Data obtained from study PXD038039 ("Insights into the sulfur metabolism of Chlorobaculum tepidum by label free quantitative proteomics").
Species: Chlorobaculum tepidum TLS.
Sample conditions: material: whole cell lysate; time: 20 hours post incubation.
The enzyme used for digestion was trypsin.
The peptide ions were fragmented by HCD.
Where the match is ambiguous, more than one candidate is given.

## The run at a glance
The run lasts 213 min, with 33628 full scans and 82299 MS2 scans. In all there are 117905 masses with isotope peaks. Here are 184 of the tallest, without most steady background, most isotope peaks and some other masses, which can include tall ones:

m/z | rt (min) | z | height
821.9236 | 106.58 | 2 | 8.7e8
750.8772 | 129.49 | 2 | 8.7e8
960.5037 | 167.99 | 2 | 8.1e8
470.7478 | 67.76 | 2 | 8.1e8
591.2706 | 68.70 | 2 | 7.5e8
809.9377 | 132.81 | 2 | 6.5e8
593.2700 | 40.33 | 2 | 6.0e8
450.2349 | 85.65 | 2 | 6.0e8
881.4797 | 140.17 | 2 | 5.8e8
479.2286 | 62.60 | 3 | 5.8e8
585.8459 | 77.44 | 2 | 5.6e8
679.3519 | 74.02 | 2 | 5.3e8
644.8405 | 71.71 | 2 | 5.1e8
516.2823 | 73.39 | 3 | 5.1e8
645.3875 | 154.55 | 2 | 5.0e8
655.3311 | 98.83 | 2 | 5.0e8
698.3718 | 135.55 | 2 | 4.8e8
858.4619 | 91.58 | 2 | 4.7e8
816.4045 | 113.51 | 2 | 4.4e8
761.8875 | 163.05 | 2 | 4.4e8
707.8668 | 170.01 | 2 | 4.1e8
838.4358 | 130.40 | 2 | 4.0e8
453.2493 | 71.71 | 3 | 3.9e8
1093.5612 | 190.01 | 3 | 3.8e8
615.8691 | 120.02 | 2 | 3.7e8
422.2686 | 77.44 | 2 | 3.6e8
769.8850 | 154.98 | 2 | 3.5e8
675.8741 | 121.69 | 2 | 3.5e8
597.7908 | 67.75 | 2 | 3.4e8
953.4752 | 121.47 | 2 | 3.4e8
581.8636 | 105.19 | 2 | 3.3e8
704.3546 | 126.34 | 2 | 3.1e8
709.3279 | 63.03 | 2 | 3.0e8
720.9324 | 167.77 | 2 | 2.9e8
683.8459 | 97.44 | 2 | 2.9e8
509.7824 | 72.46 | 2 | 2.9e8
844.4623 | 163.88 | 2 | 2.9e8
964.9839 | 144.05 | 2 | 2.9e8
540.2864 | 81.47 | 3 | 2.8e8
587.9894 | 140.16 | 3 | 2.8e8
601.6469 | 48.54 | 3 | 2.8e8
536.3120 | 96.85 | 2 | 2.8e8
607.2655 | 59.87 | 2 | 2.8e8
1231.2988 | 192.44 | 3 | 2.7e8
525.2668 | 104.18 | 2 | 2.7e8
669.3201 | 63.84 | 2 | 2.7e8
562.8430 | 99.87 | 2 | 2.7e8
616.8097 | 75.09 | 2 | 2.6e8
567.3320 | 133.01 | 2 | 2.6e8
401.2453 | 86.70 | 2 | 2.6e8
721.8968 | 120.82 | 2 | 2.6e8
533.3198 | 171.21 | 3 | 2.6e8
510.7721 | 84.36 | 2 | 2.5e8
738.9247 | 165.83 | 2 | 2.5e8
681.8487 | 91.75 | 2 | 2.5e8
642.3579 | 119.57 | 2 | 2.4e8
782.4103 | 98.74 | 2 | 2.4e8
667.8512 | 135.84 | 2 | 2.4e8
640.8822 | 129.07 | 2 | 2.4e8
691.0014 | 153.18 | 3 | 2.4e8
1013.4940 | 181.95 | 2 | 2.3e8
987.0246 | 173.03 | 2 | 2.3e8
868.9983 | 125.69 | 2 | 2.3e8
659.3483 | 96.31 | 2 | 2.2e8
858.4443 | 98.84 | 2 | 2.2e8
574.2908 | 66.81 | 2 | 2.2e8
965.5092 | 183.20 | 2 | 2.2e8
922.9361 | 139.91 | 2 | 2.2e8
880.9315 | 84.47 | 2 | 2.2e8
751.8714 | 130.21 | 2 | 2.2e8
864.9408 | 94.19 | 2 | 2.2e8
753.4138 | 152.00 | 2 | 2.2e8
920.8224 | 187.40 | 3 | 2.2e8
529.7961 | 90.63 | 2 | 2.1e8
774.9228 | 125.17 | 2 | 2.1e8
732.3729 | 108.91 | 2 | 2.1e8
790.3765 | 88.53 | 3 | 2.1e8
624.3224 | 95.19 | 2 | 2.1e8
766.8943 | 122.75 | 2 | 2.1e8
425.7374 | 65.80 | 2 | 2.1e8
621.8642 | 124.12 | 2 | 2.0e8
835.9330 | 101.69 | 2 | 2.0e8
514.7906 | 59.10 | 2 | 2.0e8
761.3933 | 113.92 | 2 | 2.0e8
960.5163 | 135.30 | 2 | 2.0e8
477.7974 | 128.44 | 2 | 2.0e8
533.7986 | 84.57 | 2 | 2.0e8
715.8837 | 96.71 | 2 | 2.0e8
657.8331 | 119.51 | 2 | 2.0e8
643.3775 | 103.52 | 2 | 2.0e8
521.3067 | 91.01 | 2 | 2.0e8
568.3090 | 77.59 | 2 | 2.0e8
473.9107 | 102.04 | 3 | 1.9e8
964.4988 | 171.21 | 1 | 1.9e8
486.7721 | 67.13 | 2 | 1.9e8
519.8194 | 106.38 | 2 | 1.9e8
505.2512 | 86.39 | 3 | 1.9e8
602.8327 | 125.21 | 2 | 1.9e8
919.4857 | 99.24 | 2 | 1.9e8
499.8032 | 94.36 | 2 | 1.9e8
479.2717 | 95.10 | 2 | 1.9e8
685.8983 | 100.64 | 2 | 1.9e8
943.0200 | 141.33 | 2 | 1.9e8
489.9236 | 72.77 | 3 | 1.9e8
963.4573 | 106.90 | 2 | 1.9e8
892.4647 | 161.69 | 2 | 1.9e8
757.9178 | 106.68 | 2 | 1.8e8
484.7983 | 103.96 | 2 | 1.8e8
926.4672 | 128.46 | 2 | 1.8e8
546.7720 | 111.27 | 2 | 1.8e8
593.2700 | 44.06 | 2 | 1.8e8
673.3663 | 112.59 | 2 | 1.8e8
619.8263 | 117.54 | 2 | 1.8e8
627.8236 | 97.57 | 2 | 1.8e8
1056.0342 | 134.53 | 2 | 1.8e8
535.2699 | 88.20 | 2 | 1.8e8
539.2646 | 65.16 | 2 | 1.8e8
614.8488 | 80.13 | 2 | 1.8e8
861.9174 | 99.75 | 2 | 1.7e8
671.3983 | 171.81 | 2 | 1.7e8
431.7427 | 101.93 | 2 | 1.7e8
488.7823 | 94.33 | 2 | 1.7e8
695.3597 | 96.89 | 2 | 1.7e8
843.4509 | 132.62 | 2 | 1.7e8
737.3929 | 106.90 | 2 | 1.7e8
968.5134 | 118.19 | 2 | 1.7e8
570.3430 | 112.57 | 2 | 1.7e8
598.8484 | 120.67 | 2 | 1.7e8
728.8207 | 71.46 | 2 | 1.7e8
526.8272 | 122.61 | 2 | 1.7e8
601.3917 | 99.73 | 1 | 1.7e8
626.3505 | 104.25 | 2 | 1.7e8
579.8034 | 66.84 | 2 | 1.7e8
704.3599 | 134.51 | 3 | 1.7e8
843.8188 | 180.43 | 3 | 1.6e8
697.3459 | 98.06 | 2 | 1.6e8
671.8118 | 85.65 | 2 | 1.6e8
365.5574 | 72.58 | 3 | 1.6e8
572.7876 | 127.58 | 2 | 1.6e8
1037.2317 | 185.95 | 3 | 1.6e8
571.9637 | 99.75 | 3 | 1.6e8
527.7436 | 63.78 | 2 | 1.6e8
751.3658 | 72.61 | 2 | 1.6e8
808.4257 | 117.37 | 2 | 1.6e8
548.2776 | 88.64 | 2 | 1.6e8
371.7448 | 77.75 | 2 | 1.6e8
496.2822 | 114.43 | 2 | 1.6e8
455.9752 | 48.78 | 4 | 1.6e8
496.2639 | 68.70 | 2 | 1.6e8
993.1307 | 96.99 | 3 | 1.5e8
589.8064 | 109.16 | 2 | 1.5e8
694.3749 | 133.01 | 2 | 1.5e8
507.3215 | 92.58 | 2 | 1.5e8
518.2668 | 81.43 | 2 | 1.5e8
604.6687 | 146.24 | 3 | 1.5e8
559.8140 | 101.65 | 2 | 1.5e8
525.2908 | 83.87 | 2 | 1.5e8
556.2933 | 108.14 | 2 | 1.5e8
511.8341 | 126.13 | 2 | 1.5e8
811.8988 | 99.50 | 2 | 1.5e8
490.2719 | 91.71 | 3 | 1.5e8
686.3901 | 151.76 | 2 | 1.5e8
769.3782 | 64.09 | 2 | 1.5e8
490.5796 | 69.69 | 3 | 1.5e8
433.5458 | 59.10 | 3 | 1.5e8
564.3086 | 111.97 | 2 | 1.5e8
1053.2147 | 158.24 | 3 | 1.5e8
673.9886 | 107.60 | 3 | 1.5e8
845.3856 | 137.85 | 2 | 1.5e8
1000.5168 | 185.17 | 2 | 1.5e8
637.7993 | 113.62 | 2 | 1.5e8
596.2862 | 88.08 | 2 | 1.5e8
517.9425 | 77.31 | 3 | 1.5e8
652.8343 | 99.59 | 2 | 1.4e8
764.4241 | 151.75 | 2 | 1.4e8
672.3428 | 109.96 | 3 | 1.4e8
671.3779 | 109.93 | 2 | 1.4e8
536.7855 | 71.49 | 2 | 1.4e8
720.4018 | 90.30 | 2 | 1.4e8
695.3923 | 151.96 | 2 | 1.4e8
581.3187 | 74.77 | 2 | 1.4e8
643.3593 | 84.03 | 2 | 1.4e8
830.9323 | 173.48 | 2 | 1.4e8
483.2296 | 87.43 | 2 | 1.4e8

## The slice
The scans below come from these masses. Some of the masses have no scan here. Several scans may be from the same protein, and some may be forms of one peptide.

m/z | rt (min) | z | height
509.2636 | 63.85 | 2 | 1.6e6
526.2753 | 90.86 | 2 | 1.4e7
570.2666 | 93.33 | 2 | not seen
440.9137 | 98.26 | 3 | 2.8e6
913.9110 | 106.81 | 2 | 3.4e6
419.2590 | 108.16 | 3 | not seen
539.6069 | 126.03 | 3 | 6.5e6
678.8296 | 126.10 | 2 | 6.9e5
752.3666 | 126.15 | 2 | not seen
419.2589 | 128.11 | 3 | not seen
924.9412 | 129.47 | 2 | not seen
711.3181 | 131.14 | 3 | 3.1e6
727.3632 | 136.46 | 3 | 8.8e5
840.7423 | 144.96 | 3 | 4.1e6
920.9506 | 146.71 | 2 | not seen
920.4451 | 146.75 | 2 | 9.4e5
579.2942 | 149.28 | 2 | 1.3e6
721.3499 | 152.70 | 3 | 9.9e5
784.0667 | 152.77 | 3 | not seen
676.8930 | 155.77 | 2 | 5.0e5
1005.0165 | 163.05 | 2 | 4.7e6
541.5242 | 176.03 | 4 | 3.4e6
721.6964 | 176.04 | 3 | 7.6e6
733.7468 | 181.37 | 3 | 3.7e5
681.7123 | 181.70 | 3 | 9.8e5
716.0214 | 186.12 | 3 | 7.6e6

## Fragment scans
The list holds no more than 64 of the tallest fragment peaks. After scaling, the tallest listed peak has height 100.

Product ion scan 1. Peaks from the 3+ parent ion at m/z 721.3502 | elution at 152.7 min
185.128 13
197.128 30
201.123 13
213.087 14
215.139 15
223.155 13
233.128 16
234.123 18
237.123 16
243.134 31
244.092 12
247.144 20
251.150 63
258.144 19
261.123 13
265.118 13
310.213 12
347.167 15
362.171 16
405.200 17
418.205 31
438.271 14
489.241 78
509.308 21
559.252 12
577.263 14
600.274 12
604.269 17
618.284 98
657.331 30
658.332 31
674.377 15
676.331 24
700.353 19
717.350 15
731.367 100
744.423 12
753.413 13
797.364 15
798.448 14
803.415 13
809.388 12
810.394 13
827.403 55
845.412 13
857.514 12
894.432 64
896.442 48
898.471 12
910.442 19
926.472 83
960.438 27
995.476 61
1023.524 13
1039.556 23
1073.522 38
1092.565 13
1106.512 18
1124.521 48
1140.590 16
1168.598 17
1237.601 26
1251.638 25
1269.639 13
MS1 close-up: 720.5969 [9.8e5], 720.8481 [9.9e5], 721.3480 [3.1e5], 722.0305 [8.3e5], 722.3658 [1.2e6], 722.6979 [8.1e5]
Plausible peptides:
1. (pyro)-QLLTHM(ox)LADAEHELGDIEK - about even
Ion assignments: 674.38 is y6; 803.42 is y7 +E; 258.14 is y2-H2O; 197.13 is a2; 310.21 is a3
Likely co-fragmented peptide: LHPYTSQVLETYLEAAGDR (3+, m/z 721.70): 251.15 is b2; 347.17 is y3; 418.21 is y4; 489.24 is y5; 618.28 is y6; 731.37 is y7; 827.40 is b7; 894.43 is y8; 926.47 is b8; 995.48 is y9; 1039.56 is b9; 1124.52 is y10; 1168.60 is b10; 1237.60 is y11; 1269.64 is b11

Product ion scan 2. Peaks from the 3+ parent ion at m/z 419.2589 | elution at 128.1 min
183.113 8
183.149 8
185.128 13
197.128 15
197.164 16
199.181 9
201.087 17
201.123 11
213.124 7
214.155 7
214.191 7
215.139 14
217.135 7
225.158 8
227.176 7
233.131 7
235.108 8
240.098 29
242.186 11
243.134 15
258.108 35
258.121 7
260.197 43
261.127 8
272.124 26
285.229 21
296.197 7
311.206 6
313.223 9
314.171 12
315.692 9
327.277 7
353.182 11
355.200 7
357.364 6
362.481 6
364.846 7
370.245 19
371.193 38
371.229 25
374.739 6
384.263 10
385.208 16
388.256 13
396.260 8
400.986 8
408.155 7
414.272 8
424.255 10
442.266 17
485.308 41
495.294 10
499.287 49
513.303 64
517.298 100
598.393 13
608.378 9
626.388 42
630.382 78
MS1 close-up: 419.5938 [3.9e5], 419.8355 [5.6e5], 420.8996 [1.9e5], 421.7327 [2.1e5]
Plausible peptides:
1. KIAEALIEQLK - almost certain
Ion assignments: 260.20 is y2 +LK; 388.26 is y3 +Q; 517.30 is y4 +E; 630.38 is y5 +I; 315.69 is y5^2; 242.19 is b2 +KI; 313.22 is b3 +A; 442.27 is b4 +E; 513.30 is b5 +A; 626.39 is b6 +L; 370.25 is y3-H2O; 371.23 is y3-NH3; 499.29 is y4-H2O; 225.16 is b2-NH3; 296.20 is b3-NH3; 424.26 is b4-H2O; 213.12 is b4-NH3^2; 495.29 is b5-H2O; 608.38 is b6-H2O; 214.19 is a2; 285.23 is a3; 414.27 is a4; 485.31 is a5; 598.39 is a6; 185.13 is int(IA); 199.18 is int(LI-CO); 201.09 is int(AE); 215.14 is int(IE-CO); 227.18 is int(LI); 240.10 is int(EQ-H2O); 243.13 is int(IE); 258.11 is int(EQ); 272.12 is int(AEA); 314.17 is int(IAE); 353.18 is int(IEQ-H2O); 371.19 is int(IEQ); 385.21 is int(IAEA)

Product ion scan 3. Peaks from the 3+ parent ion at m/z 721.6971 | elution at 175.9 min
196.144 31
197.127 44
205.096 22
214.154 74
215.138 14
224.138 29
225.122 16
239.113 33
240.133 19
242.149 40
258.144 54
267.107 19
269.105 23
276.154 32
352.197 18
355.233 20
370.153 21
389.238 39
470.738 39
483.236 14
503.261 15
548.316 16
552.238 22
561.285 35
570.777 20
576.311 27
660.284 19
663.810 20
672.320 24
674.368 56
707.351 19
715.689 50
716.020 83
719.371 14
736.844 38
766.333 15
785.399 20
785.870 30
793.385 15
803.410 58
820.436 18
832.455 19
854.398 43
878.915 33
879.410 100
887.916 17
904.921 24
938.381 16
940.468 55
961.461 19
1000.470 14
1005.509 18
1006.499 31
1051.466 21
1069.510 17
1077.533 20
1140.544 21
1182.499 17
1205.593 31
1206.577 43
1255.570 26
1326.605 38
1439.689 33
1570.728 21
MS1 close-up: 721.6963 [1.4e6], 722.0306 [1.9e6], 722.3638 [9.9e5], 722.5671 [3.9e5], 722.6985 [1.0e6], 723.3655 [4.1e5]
Plausible peptides:
1. QLLTHMLADAEHELGDIEK - almost certain
Ion assignments: 276.15 is y2 +EK; 389.24 is y3 +I; 561.29 is y5 +GD; 674.37 is y6 +L; 803.41 is y7 +E; 940.47 is y8 +H; 470.74 is y8^2; 1069.51 is y9 +E; 1140.54 is y10 +A; 570.78 is y10^2; 1255.57 is y11 +D; 1326.61 is y12 +A; 663.81 is y12^2; 1439.69 is y13 +L; 1570.73 is y14 +M; 785.87 is y14^2; 854.40 is y15^2 +H; 904.92 is y16^2 +T; 961.46 is y17^2 +L; 242.15 is b2 +QL; 355.23 is b3 +L; 887.92 is b16^2; 258.14 is y2-H2O; 785.40 is y7-H2O; 224.14 is b2-H2O; 225.12 is b2-NH3; 576.31 is b5-NH3; 707.35 is b6-NH3; 820.44 is b7-NH3; 1005.51 is b9-H2O; 1006.50 is b9-NH3; 503.26 is b9-H2O^2; 1077.53 is b10-NH3; 1205.59 is b11-H2O; 1206.58 is b11-NH3; 672.32 is b12-NH3^2; 736.84 is b13-NH3^2; 793.39 is b14-NH3^2; 878.92 is b16-H2O^2; 879.41 is b16-NH3^2; 1000.47 is b18-NH3^2; 214.15 is a2; 715.69 is prec-H2O^3; 716.02 is prec-NH3^3; 197.13 is int(LT-H2O); 215.14 is int(LT); 239.11 is int(TH); 267.11 is int(EH); 269.11 is int(HM); 352.20 is int(LTH); 370.15 is int(THM); 483.24 is int(LTHM)

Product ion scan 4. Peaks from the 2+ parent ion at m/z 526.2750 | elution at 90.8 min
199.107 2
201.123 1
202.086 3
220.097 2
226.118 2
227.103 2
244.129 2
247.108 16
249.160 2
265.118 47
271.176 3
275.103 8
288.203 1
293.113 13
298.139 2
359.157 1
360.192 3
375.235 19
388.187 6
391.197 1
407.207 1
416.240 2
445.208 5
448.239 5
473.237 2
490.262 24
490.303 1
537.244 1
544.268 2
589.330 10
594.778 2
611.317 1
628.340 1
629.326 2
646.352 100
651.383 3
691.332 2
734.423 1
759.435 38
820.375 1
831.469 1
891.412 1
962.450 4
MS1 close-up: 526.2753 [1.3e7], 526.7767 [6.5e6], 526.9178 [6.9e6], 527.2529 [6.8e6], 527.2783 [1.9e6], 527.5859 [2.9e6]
Plausible peptides:
1. EYIGVDSLR - almost certain
Ion assignments: 288.20 is y2 +LR; 375.24 is y3 +S; 490.26 is y4 +D; 589.33 is y5 +V; 646.35 is y6 +G; 759.44 is y7 +I; 293.11 is b2 +EY; 271.18 is y2-NH3; 473.24 is y4-NH3; 628.34 is y6-H2O; 629.33 is y6-NH3; 275.10 is b2-H2O; 388.19 is b3-H2O; 445.21 is b4-H2O; 265.12 is a2; 201.12 is int(SL); 359.16 is int(GVDS)
Likely co-fragmented peptide: DKFPEAAEFHTMR (3+, m/z 526.92): 244.13 is b2; 391.20 is b3; 407.21 is y3; 544.27 is y4; 691.33 is y5; 820.38 is y6; 891.41 is y7; 962.45 is y8

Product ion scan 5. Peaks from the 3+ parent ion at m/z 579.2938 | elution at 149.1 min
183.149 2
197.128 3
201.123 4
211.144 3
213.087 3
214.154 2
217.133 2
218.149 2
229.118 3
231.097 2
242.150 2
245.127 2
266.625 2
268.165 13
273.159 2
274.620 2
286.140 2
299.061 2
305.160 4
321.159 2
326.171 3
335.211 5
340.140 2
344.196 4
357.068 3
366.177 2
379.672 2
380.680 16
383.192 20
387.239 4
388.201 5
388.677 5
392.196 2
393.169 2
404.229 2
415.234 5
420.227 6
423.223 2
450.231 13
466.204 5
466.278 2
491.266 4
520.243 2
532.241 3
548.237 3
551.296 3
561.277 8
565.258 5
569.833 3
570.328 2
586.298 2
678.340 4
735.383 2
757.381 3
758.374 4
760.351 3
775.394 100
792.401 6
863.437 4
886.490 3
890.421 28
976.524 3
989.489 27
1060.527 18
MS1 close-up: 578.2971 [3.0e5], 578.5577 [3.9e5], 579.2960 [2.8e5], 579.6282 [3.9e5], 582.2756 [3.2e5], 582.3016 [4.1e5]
Plausible peptides: not identified

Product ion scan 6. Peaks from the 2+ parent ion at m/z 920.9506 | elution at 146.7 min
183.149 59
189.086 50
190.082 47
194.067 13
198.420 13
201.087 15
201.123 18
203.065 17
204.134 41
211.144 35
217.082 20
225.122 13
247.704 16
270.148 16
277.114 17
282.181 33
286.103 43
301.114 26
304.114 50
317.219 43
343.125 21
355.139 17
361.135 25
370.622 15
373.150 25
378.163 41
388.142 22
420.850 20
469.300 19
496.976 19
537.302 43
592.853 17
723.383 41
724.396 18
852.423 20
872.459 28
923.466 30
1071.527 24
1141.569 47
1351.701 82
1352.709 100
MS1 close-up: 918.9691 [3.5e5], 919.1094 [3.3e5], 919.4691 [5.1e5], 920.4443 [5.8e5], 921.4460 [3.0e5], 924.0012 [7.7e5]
Plausible peptides:
1. TSDGQPIAFAEWGYLGK with an M+1 precursor - almost certain
Ion assignments: 204.13 is y2 +GK; 317.22 is y3 +L; 537.30 is y5 +GY; 723.38 is y6 +W; 852.42 is y7 +E; 923.47 is y8 +A; 1141.57 is y10 +AF; 1351.70 is y12 +PI; 189.09 is b2 +TS; 304.11 is b3 +D; 361.14 is b4 +G; 286.10 is b3-H2O; 343.13 is b4-H2O; 183.15 is int(PI-CO); 201.09 is int(AE); 203.07 is int(SD); 211.14 is int(PI); 282.18 is int(PIA); 301.11 is int(DGQ); 355.14 is int(EWG-H2O); 373.15 is int(EWG); 1352.71 is y12+i

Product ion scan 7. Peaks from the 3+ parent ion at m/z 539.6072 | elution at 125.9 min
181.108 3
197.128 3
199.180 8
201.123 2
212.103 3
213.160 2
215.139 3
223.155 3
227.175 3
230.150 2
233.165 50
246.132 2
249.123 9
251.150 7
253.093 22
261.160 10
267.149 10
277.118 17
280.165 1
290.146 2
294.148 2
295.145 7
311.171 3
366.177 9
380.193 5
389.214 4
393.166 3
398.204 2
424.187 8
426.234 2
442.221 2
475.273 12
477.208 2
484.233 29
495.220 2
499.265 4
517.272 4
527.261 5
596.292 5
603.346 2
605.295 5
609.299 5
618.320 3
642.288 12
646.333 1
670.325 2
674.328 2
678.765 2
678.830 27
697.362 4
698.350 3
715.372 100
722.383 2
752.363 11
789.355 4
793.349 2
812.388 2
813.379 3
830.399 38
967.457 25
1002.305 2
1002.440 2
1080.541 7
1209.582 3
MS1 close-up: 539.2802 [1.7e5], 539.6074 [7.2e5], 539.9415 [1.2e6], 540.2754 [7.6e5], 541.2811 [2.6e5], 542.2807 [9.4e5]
Plausible peptides:
1. LFFEIHDPTQVDR - almost certain
Ion assignments: 290.15 is y2 +DR; 389.21 is y3 +V; 517.27 is y4 +Q; 618.32 is y5 +T; 715.37 is y6 +P; 830.40 is y7 +D; 967.46 is y8 +H; 484.23 is y8^2; 1080.54 is y9 +I; 1209.58 is y10 +E; 605.30 is y10^2; 678.83 is y11^2 +F; 752.36 is y12^2 +F; 261.16 is b2 +LF; 499.27 is y4-H2O; 697.36 is y6-H2O; 698.35 is y6-NH3; 812.39 is y7-H2O; 813.38 is y7-NH3; 596.29 is y10-H2O^2; 233.17 is a2; 223.16 is int(IH-CO); 249.12 is int(FE-CO); 251.15 is int(IH); 253.09 is int(HD); 267.15 is int(FF-CO); 277.12 is int(FE); 295.15 is int(FF); 366.18 is int(IHD); 380.19 is int(EIH); 424.19 is int(FFE); 426.23 is int(PTQV); 495.22 is int(EIHD); 527.26 is int(FEIH)

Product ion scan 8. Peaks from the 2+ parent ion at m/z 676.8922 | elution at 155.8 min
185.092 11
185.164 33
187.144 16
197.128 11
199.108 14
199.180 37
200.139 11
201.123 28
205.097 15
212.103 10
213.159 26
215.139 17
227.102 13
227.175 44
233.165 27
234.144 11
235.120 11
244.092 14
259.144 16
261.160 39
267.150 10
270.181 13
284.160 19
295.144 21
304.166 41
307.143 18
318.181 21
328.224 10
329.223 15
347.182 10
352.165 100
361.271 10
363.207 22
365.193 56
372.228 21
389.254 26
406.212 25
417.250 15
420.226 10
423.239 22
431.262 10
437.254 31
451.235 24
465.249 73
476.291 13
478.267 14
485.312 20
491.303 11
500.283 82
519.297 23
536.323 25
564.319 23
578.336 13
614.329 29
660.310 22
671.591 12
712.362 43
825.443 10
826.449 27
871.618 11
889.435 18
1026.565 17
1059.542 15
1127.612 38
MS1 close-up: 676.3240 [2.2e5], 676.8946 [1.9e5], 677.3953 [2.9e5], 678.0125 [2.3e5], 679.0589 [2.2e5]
Plausible peptides:
1. ILTSLLPDPLDR - highly likely
Ion assignments: 500.28 is y4; 712.36 is y6 +PD; 825.44 is y7 +L; 227.18 is b2 +IL; 328.22 is b3 +T; 199.18 is a2

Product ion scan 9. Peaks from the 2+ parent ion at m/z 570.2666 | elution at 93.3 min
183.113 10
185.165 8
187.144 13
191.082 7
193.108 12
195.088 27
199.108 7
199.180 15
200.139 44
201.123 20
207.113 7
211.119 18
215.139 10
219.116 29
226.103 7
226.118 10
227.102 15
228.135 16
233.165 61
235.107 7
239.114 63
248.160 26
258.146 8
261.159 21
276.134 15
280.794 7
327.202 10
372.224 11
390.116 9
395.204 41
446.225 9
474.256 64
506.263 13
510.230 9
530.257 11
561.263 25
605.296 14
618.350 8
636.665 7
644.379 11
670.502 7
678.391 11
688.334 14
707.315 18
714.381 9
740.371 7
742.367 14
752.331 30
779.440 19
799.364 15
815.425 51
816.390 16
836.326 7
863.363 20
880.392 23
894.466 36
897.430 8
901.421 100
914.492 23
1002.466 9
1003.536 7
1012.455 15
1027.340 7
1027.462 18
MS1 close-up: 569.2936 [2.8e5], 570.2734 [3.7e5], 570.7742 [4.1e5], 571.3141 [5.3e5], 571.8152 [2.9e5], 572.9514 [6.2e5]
Plausible peptides: none found
Seems to contain ions of: IFQM(ox)MPETK (2+, m/z 570.77): 248.16 is y2; 261.16 is b2; 474.26 is y4; 605.30 is y5; 752.33 is y6; 880.39 is y7; 1027.46 is y8

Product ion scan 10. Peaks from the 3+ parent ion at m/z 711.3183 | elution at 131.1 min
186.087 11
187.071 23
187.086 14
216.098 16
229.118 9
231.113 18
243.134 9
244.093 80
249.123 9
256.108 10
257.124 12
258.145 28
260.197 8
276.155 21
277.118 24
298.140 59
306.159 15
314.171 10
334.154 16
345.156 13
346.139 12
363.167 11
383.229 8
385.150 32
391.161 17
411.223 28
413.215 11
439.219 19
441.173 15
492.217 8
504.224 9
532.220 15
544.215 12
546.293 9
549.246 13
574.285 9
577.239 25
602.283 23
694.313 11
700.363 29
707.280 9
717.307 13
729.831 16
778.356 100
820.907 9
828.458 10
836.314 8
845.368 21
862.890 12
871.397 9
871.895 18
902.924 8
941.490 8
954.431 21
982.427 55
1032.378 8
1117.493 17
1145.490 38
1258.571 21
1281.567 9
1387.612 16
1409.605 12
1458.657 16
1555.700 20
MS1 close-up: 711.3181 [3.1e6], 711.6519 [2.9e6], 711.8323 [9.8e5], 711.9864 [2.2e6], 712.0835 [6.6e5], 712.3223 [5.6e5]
Plausible peptides:
1. GGEFWPAELYHQDYYEK - almost certain
Ion assignments: 276.16 is y2 +EK; 439.22 is y3 +Y; 602.28 is y4 +Y; 717.31 is y5 +D; 845.37 is y6 +Q; 982.43 is y7 +H; 1145.49 is y8 +Y; 1258.57 is y9 +L; 1387.61 is y10 +E; 694.31 is y10^2; 1458.66 is y11 +A; 729.83 is y11^2; 1555.70 is y12 +P; 778.36 is y12^2; 871.40 is y13^2 +W; 244.09 is b3 +GGE; 391.16 is b4 +F; 577.24 is b5 +W; 258.15 is y2-H2O; 862.89 is y13-NH3^2; 216.10 is a3; 363.17 is a4; 549.25 is a5; 187.07 is int(GE); 243.13 is int(EL); 249.12 is int(EF-CO); 277.12 is int(EF); 298.14 is int(PAE); 306.16 is int(FW-CO); 314.17 is int(AEL); 334.15 is int(FW); 411.22 is int(PAEL); 544.22 is int(YHQD); 574.29 is int(PAELY); 871.90 is y13^2+i

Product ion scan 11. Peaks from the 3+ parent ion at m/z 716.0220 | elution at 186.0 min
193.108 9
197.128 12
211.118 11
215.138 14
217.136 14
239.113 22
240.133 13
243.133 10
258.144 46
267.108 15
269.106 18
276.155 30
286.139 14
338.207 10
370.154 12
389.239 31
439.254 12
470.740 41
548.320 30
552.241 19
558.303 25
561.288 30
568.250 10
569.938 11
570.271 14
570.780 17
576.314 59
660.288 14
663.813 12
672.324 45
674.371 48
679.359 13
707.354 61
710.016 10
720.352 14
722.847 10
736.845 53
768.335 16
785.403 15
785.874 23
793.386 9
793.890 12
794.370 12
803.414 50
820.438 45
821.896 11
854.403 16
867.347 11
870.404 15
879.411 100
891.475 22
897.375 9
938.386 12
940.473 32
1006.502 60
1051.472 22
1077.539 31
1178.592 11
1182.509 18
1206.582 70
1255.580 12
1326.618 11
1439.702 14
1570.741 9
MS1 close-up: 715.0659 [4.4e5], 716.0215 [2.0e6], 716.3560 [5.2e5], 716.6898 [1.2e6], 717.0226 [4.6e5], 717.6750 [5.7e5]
Compared with scan 3, this peptide measures about 17.03 Da lighter. Recurring here: scan 3's y10^2, y11, y12, y12^2, y13, y14, y14^2 and y15^2. Moved by the same mass, divided by the ion's charge: that scan's b3 to 338.21, b16^2 to 879.41.
Plausible peptides:
1. (pyro)-QLLTHMLADAEHELGDIEK - almost certain
Ion assignments: 276.16 is y2 +EK; 389.24 is y3 +I; 561.29 is y5 +GD; 674.37 is y6 +L; 803.41 is y7 +E; 940.47 is y8 +H; 470.74 is y8^2; 570.78 is y10^2 +AE; 1255.58 is y11 +D; 1326.62 is y12 +A; 663.81 is y12^2; 1439.70 is y13 +L; 720.35 is y13^2; 1570.74 is y14 +M; 785.87 is y14^2; 854.40 is y15^2 +H; 338.21 is b3 +(pyro)-QLL; 439.25 is b4 +T; 576.31 is b5 +H; 707.35 is b6 +M; 820.44 is b7 +L; 891.48 is b8 +A; 1006.50 is b9 +D; 1077.54 is b10 +A; 1206.58 is b11 +E; 672.32 is b12^2 +H; 736.85 is b13^2 +E; 793.39 is b14^2 +L; 821.90 is b15^2 +G; 879.41 is b16^2 +D; 258.14 is y2-H2O; 785.40 is y7-H2O; 558.30 is b5-H2O; 870.40 is b16-H2O^2; 197.13 is a2; 548.32 is a5; 679.36 is a6; 1178.59 is a11; 710.02 is prec-H2O^3; 211.12 is int(TH-CO); 215.14 is int(LT); 239.11 is int(TH); 243.13 is int(EL); 267.11 is int(EH); 269.11 is int(HM); 286.14 is int(LGD); 370.15 is int(THM); 793.89 is b14^2+i

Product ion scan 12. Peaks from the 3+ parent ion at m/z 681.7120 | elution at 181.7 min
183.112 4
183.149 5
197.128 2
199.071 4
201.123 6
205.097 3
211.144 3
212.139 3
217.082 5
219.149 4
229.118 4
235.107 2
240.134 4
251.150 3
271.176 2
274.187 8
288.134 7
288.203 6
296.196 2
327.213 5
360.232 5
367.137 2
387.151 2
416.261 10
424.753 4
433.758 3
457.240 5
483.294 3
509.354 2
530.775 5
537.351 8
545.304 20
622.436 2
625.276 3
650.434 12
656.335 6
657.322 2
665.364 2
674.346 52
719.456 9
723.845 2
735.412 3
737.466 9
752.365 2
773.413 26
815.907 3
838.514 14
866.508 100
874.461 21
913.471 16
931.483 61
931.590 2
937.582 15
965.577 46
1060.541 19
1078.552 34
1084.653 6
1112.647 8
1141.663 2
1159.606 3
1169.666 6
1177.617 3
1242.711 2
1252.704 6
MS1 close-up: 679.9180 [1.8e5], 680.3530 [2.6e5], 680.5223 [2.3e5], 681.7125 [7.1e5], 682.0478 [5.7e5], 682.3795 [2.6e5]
Plausible peptides:
1. AVRPILSEVFGTVEEQLR - almost certain
Ion assignments: 288.20 is y2 +LR; 416.26 is y3 +Q; 545.30 is y4 +E; 674.35 is y5 +E; 773.41 is y6 +V; 874.46 is y7 +T; 931.48 is y8 +G; 1078.55 is y9 +F; 1177.62 is y10 +V; 327.21 is b3 +AVR; 537.35 is b5 +PI; 650.43 is b6 +L; 737.47 is b7 +S; 866.51 is b8 +E; 433.76 is b8^2; 965.58 is b9 +V; 483.29 is b9^2; 1112.65 is b10 +F; 1169.67 is b11 +G; 271.18 is y2-NH3; 656.34 is y5-H2O; 657.32 is y5-NH3; 913.47 is y8-H2O; 457.24 is y8-H2O^2; 1060.54 is y9-H2O; 530.78 is y9-H2O^2; 1159.61 is y10-H2O; 719.46 is b7-H2O; 360.23 is b7-H2O^2; 424.75 is b8-H2O^2; 1252.70 is b12-H2O; 509.35 is a5; 622.44 is a6; 838.51 is a8; 937.58 is a9; 1084.65 is a10; 183.11 is int(LS-H2O); 183.15 is int(PI-CO); 199.07 is int(SE-H2O); 201.12 is int(LS); 205.10 is int(FG); 211.14 is int(PI); 217.08 is int(SE); 229.12 is int(EV); 387.15 is int(EEQ)

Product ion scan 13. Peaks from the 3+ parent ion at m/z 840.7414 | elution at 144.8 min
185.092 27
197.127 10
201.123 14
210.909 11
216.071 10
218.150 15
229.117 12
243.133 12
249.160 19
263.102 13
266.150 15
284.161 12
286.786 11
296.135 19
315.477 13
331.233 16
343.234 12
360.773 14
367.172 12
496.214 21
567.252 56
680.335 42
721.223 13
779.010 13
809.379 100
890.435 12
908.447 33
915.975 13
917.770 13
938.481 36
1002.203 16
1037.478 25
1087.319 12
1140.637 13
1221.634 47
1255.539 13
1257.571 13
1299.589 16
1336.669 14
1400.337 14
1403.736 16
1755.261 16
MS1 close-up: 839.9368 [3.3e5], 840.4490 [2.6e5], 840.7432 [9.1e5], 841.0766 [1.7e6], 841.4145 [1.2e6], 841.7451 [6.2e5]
Plausible peptides:
1. TGHAEAIEVEFDPSVVSYEELAK - almost certain
Ion assignments: 218.15 is y2 +AK; 331.23 is y3 +L; 938.48 is y8; 1221.63 is y11 +PSV; 1336.67 is y12 +D; 296.14 is b3 +TGH; 367.17 is b4 +A; 496.21 is b5 +E; 567.25 is b6 +A; 680.34 is b7 +I; 809.38 is b8 +E; 908.45 is b9 +V; 1299.59 is b12 +EFD; 201.12 is y2-NH3; 890.44 is b9-H2O; 185.09 is int(PS); 229.12 is int(EV); 243.13 is int(IE); 263.10 is int(FD); 266.15 is int(PSV-H2O); 284.16 is int(PSV)

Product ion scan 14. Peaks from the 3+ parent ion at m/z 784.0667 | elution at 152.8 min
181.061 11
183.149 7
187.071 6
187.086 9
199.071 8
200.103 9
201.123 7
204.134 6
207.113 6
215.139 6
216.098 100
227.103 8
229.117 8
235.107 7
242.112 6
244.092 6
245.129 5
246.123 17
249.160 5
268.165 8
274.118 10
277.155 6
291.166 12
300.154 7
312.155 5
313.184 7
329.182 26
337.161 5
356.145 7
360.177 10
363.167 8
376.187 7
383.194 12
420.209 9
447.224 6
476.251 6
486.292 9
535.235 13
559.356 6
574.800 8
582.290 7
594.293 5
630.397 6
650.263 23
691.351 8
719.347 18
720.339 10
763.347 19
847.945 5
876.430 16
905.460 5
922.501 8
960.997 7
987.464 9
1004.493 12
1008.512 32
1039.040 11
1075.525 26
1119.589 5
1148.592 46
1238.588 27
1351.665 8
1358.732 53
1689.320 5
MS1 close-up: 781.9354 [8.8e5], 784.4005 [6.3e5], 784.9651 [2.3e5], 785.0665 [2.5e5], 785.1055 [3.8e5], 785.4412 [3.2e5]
Plausible peptides:
1. SWPGLDGAAHPLPEEYAALVTR - highly likely
Ion assignments: 559.36 is y5; 630.40 is y6 +A; 922.50 is y8 +EY; 1148.59 is y10 +PE; 574.80 is y10^2; 1358.73 is y12 +PL; 847.95 is y16^2; 905.46 is y17^2 +D; 1039.04 is y20^2 +PGL; 274.12 is b2 +SW; 246.12 is a2; 200.10 is int(GAA); 244.09 is int(DGA); 268.17 is int(PGL); 337.16 is int(GAAH); 356.15 is int(PEE); 383.19 is int(PGLD)

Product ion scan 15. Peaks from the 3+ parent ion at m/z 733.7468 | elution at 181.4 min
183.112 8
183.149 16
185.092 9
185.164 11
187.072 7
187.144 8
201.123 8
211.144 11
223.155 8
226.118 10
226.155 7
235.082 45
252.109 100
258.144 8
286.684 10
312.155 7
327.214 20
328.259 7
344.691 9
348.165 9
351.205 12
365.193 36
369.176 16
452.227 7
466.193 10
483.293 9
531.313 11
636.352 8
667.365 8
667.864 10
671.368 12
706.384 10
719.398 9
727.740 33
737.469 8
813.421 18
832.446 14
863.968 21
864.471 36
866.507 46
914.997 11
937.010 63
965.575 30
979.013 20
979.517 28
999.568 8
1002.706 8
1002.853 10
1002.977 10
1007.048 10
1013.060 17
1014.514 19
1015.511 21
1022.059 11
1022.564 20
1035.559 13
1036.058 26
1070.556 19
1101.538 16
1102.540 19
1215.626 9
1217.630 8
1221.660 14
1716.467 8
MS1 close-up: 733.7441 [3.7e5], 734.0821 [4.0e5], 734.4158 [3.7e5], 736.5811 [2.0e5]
Compared with scan 12, this peptide measures about 156.10 Da heavier. Shared peaks include that scan's b3, b7, b8, b9 and b9^2.
Plausible peptides:
1. AVRPILSEVFGTVEEQLRR - highly likely
Ion assignments: 286.68 is y4^2; 351.21 is y5^2 +E; 667.37 is y11^2; 937.01 is y16^2; 327.21 is b3 +AVR; 737.47 is b7; 866.51 is b8 +E; 965.58 is b9 +V; 483.29 is b9^2; 1013.06 is b18^2; 813.42 is y6-NH3; 1070.56 is y9-NH3; 1217.63 is y10-NH3; 727.74 is prec-H2O^3; 258.14 is int(GTV); 667.86 is y11^2+i

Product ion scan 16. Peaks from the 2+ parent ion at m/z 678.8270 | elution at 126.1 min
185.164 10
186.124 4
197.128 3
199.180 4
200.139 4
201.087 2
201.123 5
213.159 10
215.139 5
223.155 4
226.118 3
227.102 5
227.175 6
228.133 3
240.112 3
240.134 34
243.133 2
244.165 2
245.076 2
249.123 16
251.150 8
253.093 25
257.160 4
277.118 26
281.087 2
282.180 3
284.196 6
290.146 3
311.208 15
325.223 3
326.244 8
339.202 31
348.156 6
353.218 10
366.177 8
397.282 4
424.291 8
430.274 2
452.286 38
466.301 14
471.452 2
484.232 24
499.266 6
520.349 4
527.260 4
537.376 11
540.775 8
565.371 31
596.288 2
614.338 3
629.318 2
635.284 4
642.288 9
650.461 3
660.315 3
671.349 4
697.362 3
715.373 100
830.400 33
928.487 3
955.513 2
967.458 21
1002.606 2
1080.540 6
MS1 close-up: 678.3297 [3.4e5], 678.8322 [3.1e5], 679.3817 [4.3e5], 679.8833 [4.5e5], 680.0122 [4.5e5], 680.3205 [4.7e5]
Against scan 7, this peptide measures about 260.16 Da lighter. The peaks in common include scan 7's y2, y6, y7, y8, y8^2 and y9.
Plausible peptides:
1. FEIHDPTQVDR - highly likely
Ion assignments: 290.15 is y2 +DR; 715.37 is y6; 830.40 is y7 +D; 967.46 is y8 +H; 484.23 is y8^2; 1080.54 is y9 +I; 540.78 is y9^2; 277.12 is b2 +FE; 527.26 is b4 +IH; 642.29 is b5 +D; 499.27 is y4-H2O; 697.36 is y6-H2O; 596.29 is y10-H2O^2; 249.12 is a2; 200.14 is int(QV-CO); 215.14 is int(EI-CO); 223.16 is int(IH-CO); 228.13 is int(QV); 243.13 is int(EI); 251.15 is int(IH); 253.09 is int(HD); 366.18 is int(IHD)

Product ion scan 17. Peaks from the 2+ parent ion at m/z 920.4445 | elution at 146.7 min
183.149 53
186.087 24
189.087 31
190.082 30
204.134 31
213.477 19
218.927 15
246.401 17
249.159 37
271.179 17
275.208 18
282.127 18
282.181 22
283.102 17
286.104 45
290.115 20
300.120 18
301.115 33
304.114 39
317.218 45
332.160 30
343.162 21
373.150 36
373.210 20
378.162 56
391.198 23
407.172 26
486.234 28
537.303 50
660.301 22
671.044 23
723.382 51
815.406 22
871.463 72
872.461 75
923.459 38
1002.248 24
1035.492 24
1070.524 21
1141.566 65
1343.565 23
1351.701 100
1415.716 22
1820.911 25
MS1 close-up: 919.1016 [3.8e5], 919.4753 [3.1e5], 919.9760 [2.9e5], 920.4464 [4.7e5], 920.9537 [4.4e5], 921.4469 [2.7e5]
Plausible peptides:
1. TSDGQPIAFAEWGYLGK - highly likely
Ion assignments: 204.13 is y2 +GK; 317.22 is y3 +L; 537.30 is y5 +GY; 723.38 is y6 +W; 923.46 is y8 +AE; 1070.52 is y9 +F; 1141.57 is y10 +A; 1351.70 is y12 +PI; 189.09 is b2 +TS; 304.11 is b3 +D; 286.10 is b3-H2O; 282.18 is int(PIA); 301.12 is int(DGQ); 373.15 is int(EWG); 391.20 is int(GYLG); 407.17 is int(WGY)

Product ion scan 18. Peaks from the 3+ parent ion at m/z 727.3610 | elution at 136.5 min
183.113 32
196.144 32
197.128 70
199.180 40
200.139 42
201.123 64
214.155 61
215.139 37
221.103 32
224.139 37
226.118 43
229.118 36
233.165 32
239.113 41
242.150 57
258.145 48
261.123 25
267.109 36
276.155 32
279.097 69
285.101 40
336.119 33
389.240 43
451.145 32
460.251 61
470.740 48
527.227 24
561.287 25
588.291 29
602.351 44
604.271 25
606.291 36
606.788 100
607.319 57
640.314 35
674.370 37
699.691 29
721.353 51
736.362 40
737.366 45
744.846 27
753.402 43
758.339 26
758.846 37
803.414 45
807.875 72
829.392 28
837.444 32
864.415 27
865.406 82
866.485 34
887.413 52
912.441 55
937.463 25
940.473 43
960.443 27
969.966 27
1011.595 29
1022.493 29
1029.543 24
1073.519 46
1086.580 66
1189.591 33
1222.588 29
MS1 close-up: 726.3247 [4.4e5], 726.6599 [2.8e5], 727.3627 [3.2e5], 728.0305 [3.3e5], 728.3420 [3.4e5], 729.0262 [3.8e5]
Plausible peptides:
1. QLLTHM(ox)LADAEHELGDIEK with an M+1 precursor - highly likely
Ion assignments: 276.16 is y2 +EK; 389.24 is y3 +I; 561.29 is y5 +GD; 674.37 is y6 +L; 803.41 is y7 +E; 940.47 is y8 +H; 470.74 is y8^2; 242.15 is b2 +QL; 258.15 is y2-H2O; 224.14 is b2-H2O; 1022.49 is b9-NH3; 744.85 is b13-NH3^2; 887.41 is b16-NH3^2; 214.16 is a2; 721.35 is prec-NH3^3

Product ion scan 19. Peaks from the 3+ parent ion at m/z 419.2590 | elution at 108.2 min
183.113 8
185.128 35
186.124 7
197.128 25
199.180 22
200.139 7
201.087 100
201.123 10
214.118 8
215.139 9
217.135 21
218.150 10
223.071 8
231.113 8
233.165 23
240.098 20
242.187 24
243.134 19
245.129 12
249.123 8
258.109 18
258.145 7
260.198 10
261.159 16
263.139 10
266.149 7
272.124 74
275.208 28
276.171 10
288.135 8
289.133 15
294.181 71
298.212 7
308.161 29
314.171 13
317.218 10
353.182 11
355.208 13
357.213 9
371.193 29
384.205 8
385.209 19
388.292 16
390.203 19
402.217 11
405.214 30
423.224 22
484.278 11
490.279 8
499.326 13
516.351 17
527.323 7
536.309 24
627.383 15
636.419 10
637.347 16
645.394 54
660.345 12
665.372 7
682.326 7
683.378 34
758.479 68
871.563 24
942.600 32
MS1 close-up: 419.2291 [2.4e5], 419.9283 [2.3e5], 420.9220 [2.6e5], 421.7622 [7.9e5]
Plausible peptides:
1. IAEALIEQLKK - almost certain
Ion assignments: 275.21 is y2 +KK; 388.29 is y3 +L; 516.35 is y4 +Q; 645.39 is y5 +E; 758.48 is y6 +I; 871.56 is y7 +L; 942.60 is y8 +A; 185.13 is b2 +IA; 314.17 is b3 +E; 385.21 is b4 +A; 499.33 is y4-NH3; 627.38 is y5-H2O; 527.32 is y9-H2O^2; 357.21 is a4; 272.12 is int(AEA); 298.21 is int(ALI); 353.18 is int(IEQ-H2O); 371.19 is int(IEQ); 484.28 is int(LIEQ)

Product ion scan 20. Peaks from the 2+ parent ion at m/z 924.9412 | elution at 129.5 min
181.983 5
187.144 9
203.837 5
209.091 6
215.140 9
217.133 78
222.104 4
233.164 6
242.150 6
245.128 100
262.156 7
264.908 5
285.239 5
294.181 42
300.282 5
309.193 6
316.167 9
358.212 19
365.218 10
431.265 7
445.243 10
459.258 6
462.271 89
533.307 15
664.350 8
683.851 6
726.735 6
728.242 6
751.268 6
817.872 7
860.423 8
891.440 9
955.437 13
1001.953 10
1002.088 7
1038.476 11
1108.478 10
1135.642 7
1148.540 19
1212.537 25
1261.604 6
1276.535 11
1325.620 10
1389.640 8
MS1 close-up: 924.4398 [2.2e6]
Plausible peptides: no peptide assigned
Seems to contain ions of: LTPFISSM(ox)GSM(ox)MAPAFK (2+, m/z 924.44): 215.14 is b2; 294.18 is y2; 365.22 is y3; 459.26 is b4; 462.27 is y4; 533.31 is y5; 664.35 is y6; 955.44 is y9; 1276.54 is y12

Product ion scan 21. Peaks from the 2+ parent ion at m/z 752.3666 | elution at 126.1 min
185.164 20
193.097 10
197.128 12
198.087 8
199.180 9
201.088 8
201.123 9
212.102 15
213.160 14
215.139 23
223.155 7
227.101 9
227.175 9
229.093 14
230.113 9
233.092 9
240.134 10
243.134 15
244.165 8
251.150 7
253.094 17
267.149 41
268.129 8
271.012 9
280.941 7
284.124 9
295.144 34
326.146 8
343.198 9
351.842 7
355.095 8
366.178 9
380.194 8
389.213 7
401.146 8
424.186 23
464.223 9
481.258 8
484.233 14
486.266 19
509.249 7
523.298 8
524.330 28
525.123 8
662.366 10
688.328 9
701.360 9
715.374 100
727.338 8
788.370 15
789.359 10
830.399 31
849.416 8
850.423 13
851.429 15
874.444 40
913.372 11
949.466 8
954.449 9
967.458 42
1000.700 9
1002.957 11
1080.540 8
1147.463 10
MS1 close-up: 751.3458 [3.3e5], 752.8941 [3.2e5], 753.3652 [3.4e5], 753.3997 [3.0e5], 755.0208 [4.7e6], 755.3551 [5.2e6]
Relative to scan 7, this peptide measures about 113.08 Da lighter. The peaks in common include that scan's y3, y6, y7, y8, y8^2 and y9.
Plausible peptides:
1. FFEIHDPTQVDR - almost certain
Ion assignments: 389.21 is y3 +VDR; 715.37 is y6 +PTQ; 830.40 is y7 +D; 967.46 is y8 +H; 484.23 is y8^2; 1080.54 is y9 +I; 295.14 is b2 +FF; 424.19 is b3 +E; 789.36 is b6 +IHD; 267.15 is a2; 366.18 is int(IHD); 380.19 is int(EIH)

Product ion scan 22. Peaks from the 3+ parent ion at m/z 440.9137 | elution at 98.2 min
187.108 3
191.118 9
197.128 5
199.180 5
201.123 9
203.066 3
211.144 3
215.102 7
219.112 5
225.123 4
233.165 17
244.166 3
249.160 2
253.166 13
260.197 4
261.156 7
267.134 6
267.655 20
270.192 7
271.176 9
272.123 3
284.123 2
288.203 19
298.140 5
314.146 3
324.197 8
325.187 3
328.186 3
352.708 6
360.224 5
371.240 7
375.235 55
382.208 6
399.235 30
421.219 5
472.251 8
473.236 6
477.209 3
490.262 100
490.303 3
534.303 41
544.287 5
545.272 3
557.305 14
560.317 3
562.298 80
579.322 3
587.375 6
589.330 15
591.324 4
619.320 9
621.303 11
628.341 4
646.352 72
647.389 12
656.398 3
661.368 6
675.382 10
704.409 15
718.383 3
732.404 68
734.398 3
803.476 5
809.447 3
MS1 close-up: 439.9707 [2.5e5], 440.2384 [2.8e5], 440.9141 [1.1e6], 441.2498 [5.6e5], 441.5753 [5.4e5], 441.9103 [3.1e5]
Compared with scan 4, this peptide measures about 269.18 Da heavier. Shared peaks include that scan's y2, y3, y4, y5 and y6. Moved by the same mass: scan 4's b2 to 562.30 (b4 here).
Plausible peptides:
1. IREYIGVDSLR - almost certain
Ion assignments: 288.20 is y2 +LR; 375.24 is y3 +S; 490.26 is y4 +D; 589.33 is y5 +V; 646.35 is y6 +G; 270.19 is b2 +IR; 399.24 is b3 +E; 562.30 is b4 +Y; 675.38 is b5 +I; 732.40 is b6 +G; 271.18 is y2-NH3; 472.25 is y4-H2O; 473.24 is y4-NH3; 628.34 is y6-H2O; 253.17 is b2-NH3; 382.21 is b3-NH3; 191.12 is b3-H2O^2; 544.29 is b4-H2O; 545.27 is b4-NH3; 371.24 is a3; 534.30 is a4; 647.39 is a5; 704.41 is a6; 187.11 is int(VD-CO); 201.12 is int(SL); 203.07 is int(DS); 215.10 is int(VD); 272.12 is int(GVD)

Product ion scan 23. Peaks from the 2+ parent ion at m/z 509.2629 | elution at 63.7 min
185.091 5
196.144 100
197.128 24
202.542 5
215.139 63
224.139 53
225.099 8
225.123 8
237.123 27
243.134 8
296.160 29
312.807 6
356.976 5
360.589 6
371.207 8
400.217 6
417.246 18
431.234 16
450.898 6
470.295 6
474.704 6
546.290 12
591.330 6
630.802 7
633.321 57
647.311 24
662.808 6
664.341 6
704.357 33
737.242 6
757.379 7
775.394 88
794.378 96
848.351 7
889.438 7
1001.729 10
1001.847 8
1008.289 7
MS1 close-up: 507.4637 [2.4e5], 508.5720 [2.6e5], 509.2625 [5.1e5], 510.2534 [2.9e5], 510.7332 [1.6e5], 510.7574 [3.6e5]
Plausible peptides:
1. EIAASELER - almost certain
Ion assignments: 417.25 is y3 +LER; 546.29 is y4 +E; 633.32 is y5 +S; 704.36 is y6 +A; 775.39 is y7 +A; 243.13 is b2 +EI; 400.22 is y3-NH3; 757.38 is y7-H2O; 225.12 is b2-H2O; 296.16 is b3-H2O; 215.14 is a2

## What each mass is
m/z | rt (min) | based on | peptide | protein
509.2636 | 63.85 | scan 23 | EIAASELER | ugpQ
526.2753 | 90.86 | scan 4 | EYIGVDSLR | purF
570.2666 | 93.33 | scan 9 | unknown | -
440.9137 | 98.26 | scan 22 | IREYIGVDSLR | purF
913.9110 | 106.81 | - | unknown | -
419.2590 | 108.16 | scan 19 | IAEALIEQLKK | msrA
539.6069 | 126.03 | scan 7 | LFFEIHDPTQVDR | msrA
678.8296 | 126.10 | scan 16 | FEIHDPTQVDR | msrA
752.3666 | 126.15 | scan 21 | FFEIHDPTQVDR | msrA
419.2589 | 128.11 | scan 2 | KIAEALIEQLK | msrA
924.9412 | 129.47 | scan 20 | unknown | -
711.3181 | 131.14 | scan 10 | GGEFWPAELYHQDYYEK | msrA
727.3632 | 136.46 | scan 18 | QLLTHM(ox)LADAEHELGDIEK with an M+1 precursor | purF
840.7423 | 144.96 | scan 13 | TGHAEAIEVEFDPSVVSYEELAK | msrA
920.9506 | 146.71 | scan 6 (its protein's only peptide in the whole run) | TSDGQPIAFAEWGYLGK with an M+1 precursor | site-specific DNA-methyltransferase (adenine-specific) (Q8KD95) (rests on one peptide)
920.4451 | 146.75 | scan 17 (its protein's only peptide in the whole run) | TSDGQPIAFAEWGYLGK | site-specific DNA-methyltransferase (adenine-specific) (Q8KD95) (rests on one peptide)
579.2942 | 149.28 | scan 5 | unknown | -
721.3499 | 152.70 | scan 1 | (pyro)-QLLTHM(ox)LADAEHELGDIEK (uncertain) | purF, if the peptide is right
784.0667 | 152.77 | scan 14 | SWPGLDGAAHPLPEEYAALVTR | ugpQ
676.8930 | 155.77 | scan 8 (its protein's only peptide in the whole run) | ILTSLLPDPLDR | bioA (rests on one peptide)
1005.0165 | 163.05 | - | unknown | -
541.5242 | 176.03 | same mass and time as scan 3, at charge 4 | QLLTHMLADAEHELGDIEK | purF
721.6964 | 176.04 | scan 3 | QLLTHMLADAEHELGDIEK | purF
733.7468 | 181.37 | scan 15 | AVRPILSEVFGTVEEQLRR | ugpQ
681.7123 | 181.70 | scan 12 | AVRPILSEVFGTVEEQLR | ugpQ
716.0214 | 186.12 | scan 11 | (pyro)-QLLTHMLADAEHELGDIEK | purF

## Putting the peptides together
- Scans 2, 7, 10, 13, 16, 19 and 21: 7 peptides of Peptide methionine sulfoxide reductase MsrA (msrA, Q8KCX9). These scans cover residues 174-209, 231-242 and 254-270 of its 284 residues.
- Scans 3, 4, 11, 18 and 22: 3 peptides of Amidophosphoribosyltransferase (purF, Q8KFL3). These scans cover residues 423-452 of its 497 residues. Scan 1 may belong here too.
- Scans 12, 14, 15 and 23: 4 peptides of Glycerophosphoryl diester phosphodiesterase (ugpQ, Q8KG89). These scans cover residues 95-113 and 128-158 of its 267 residues.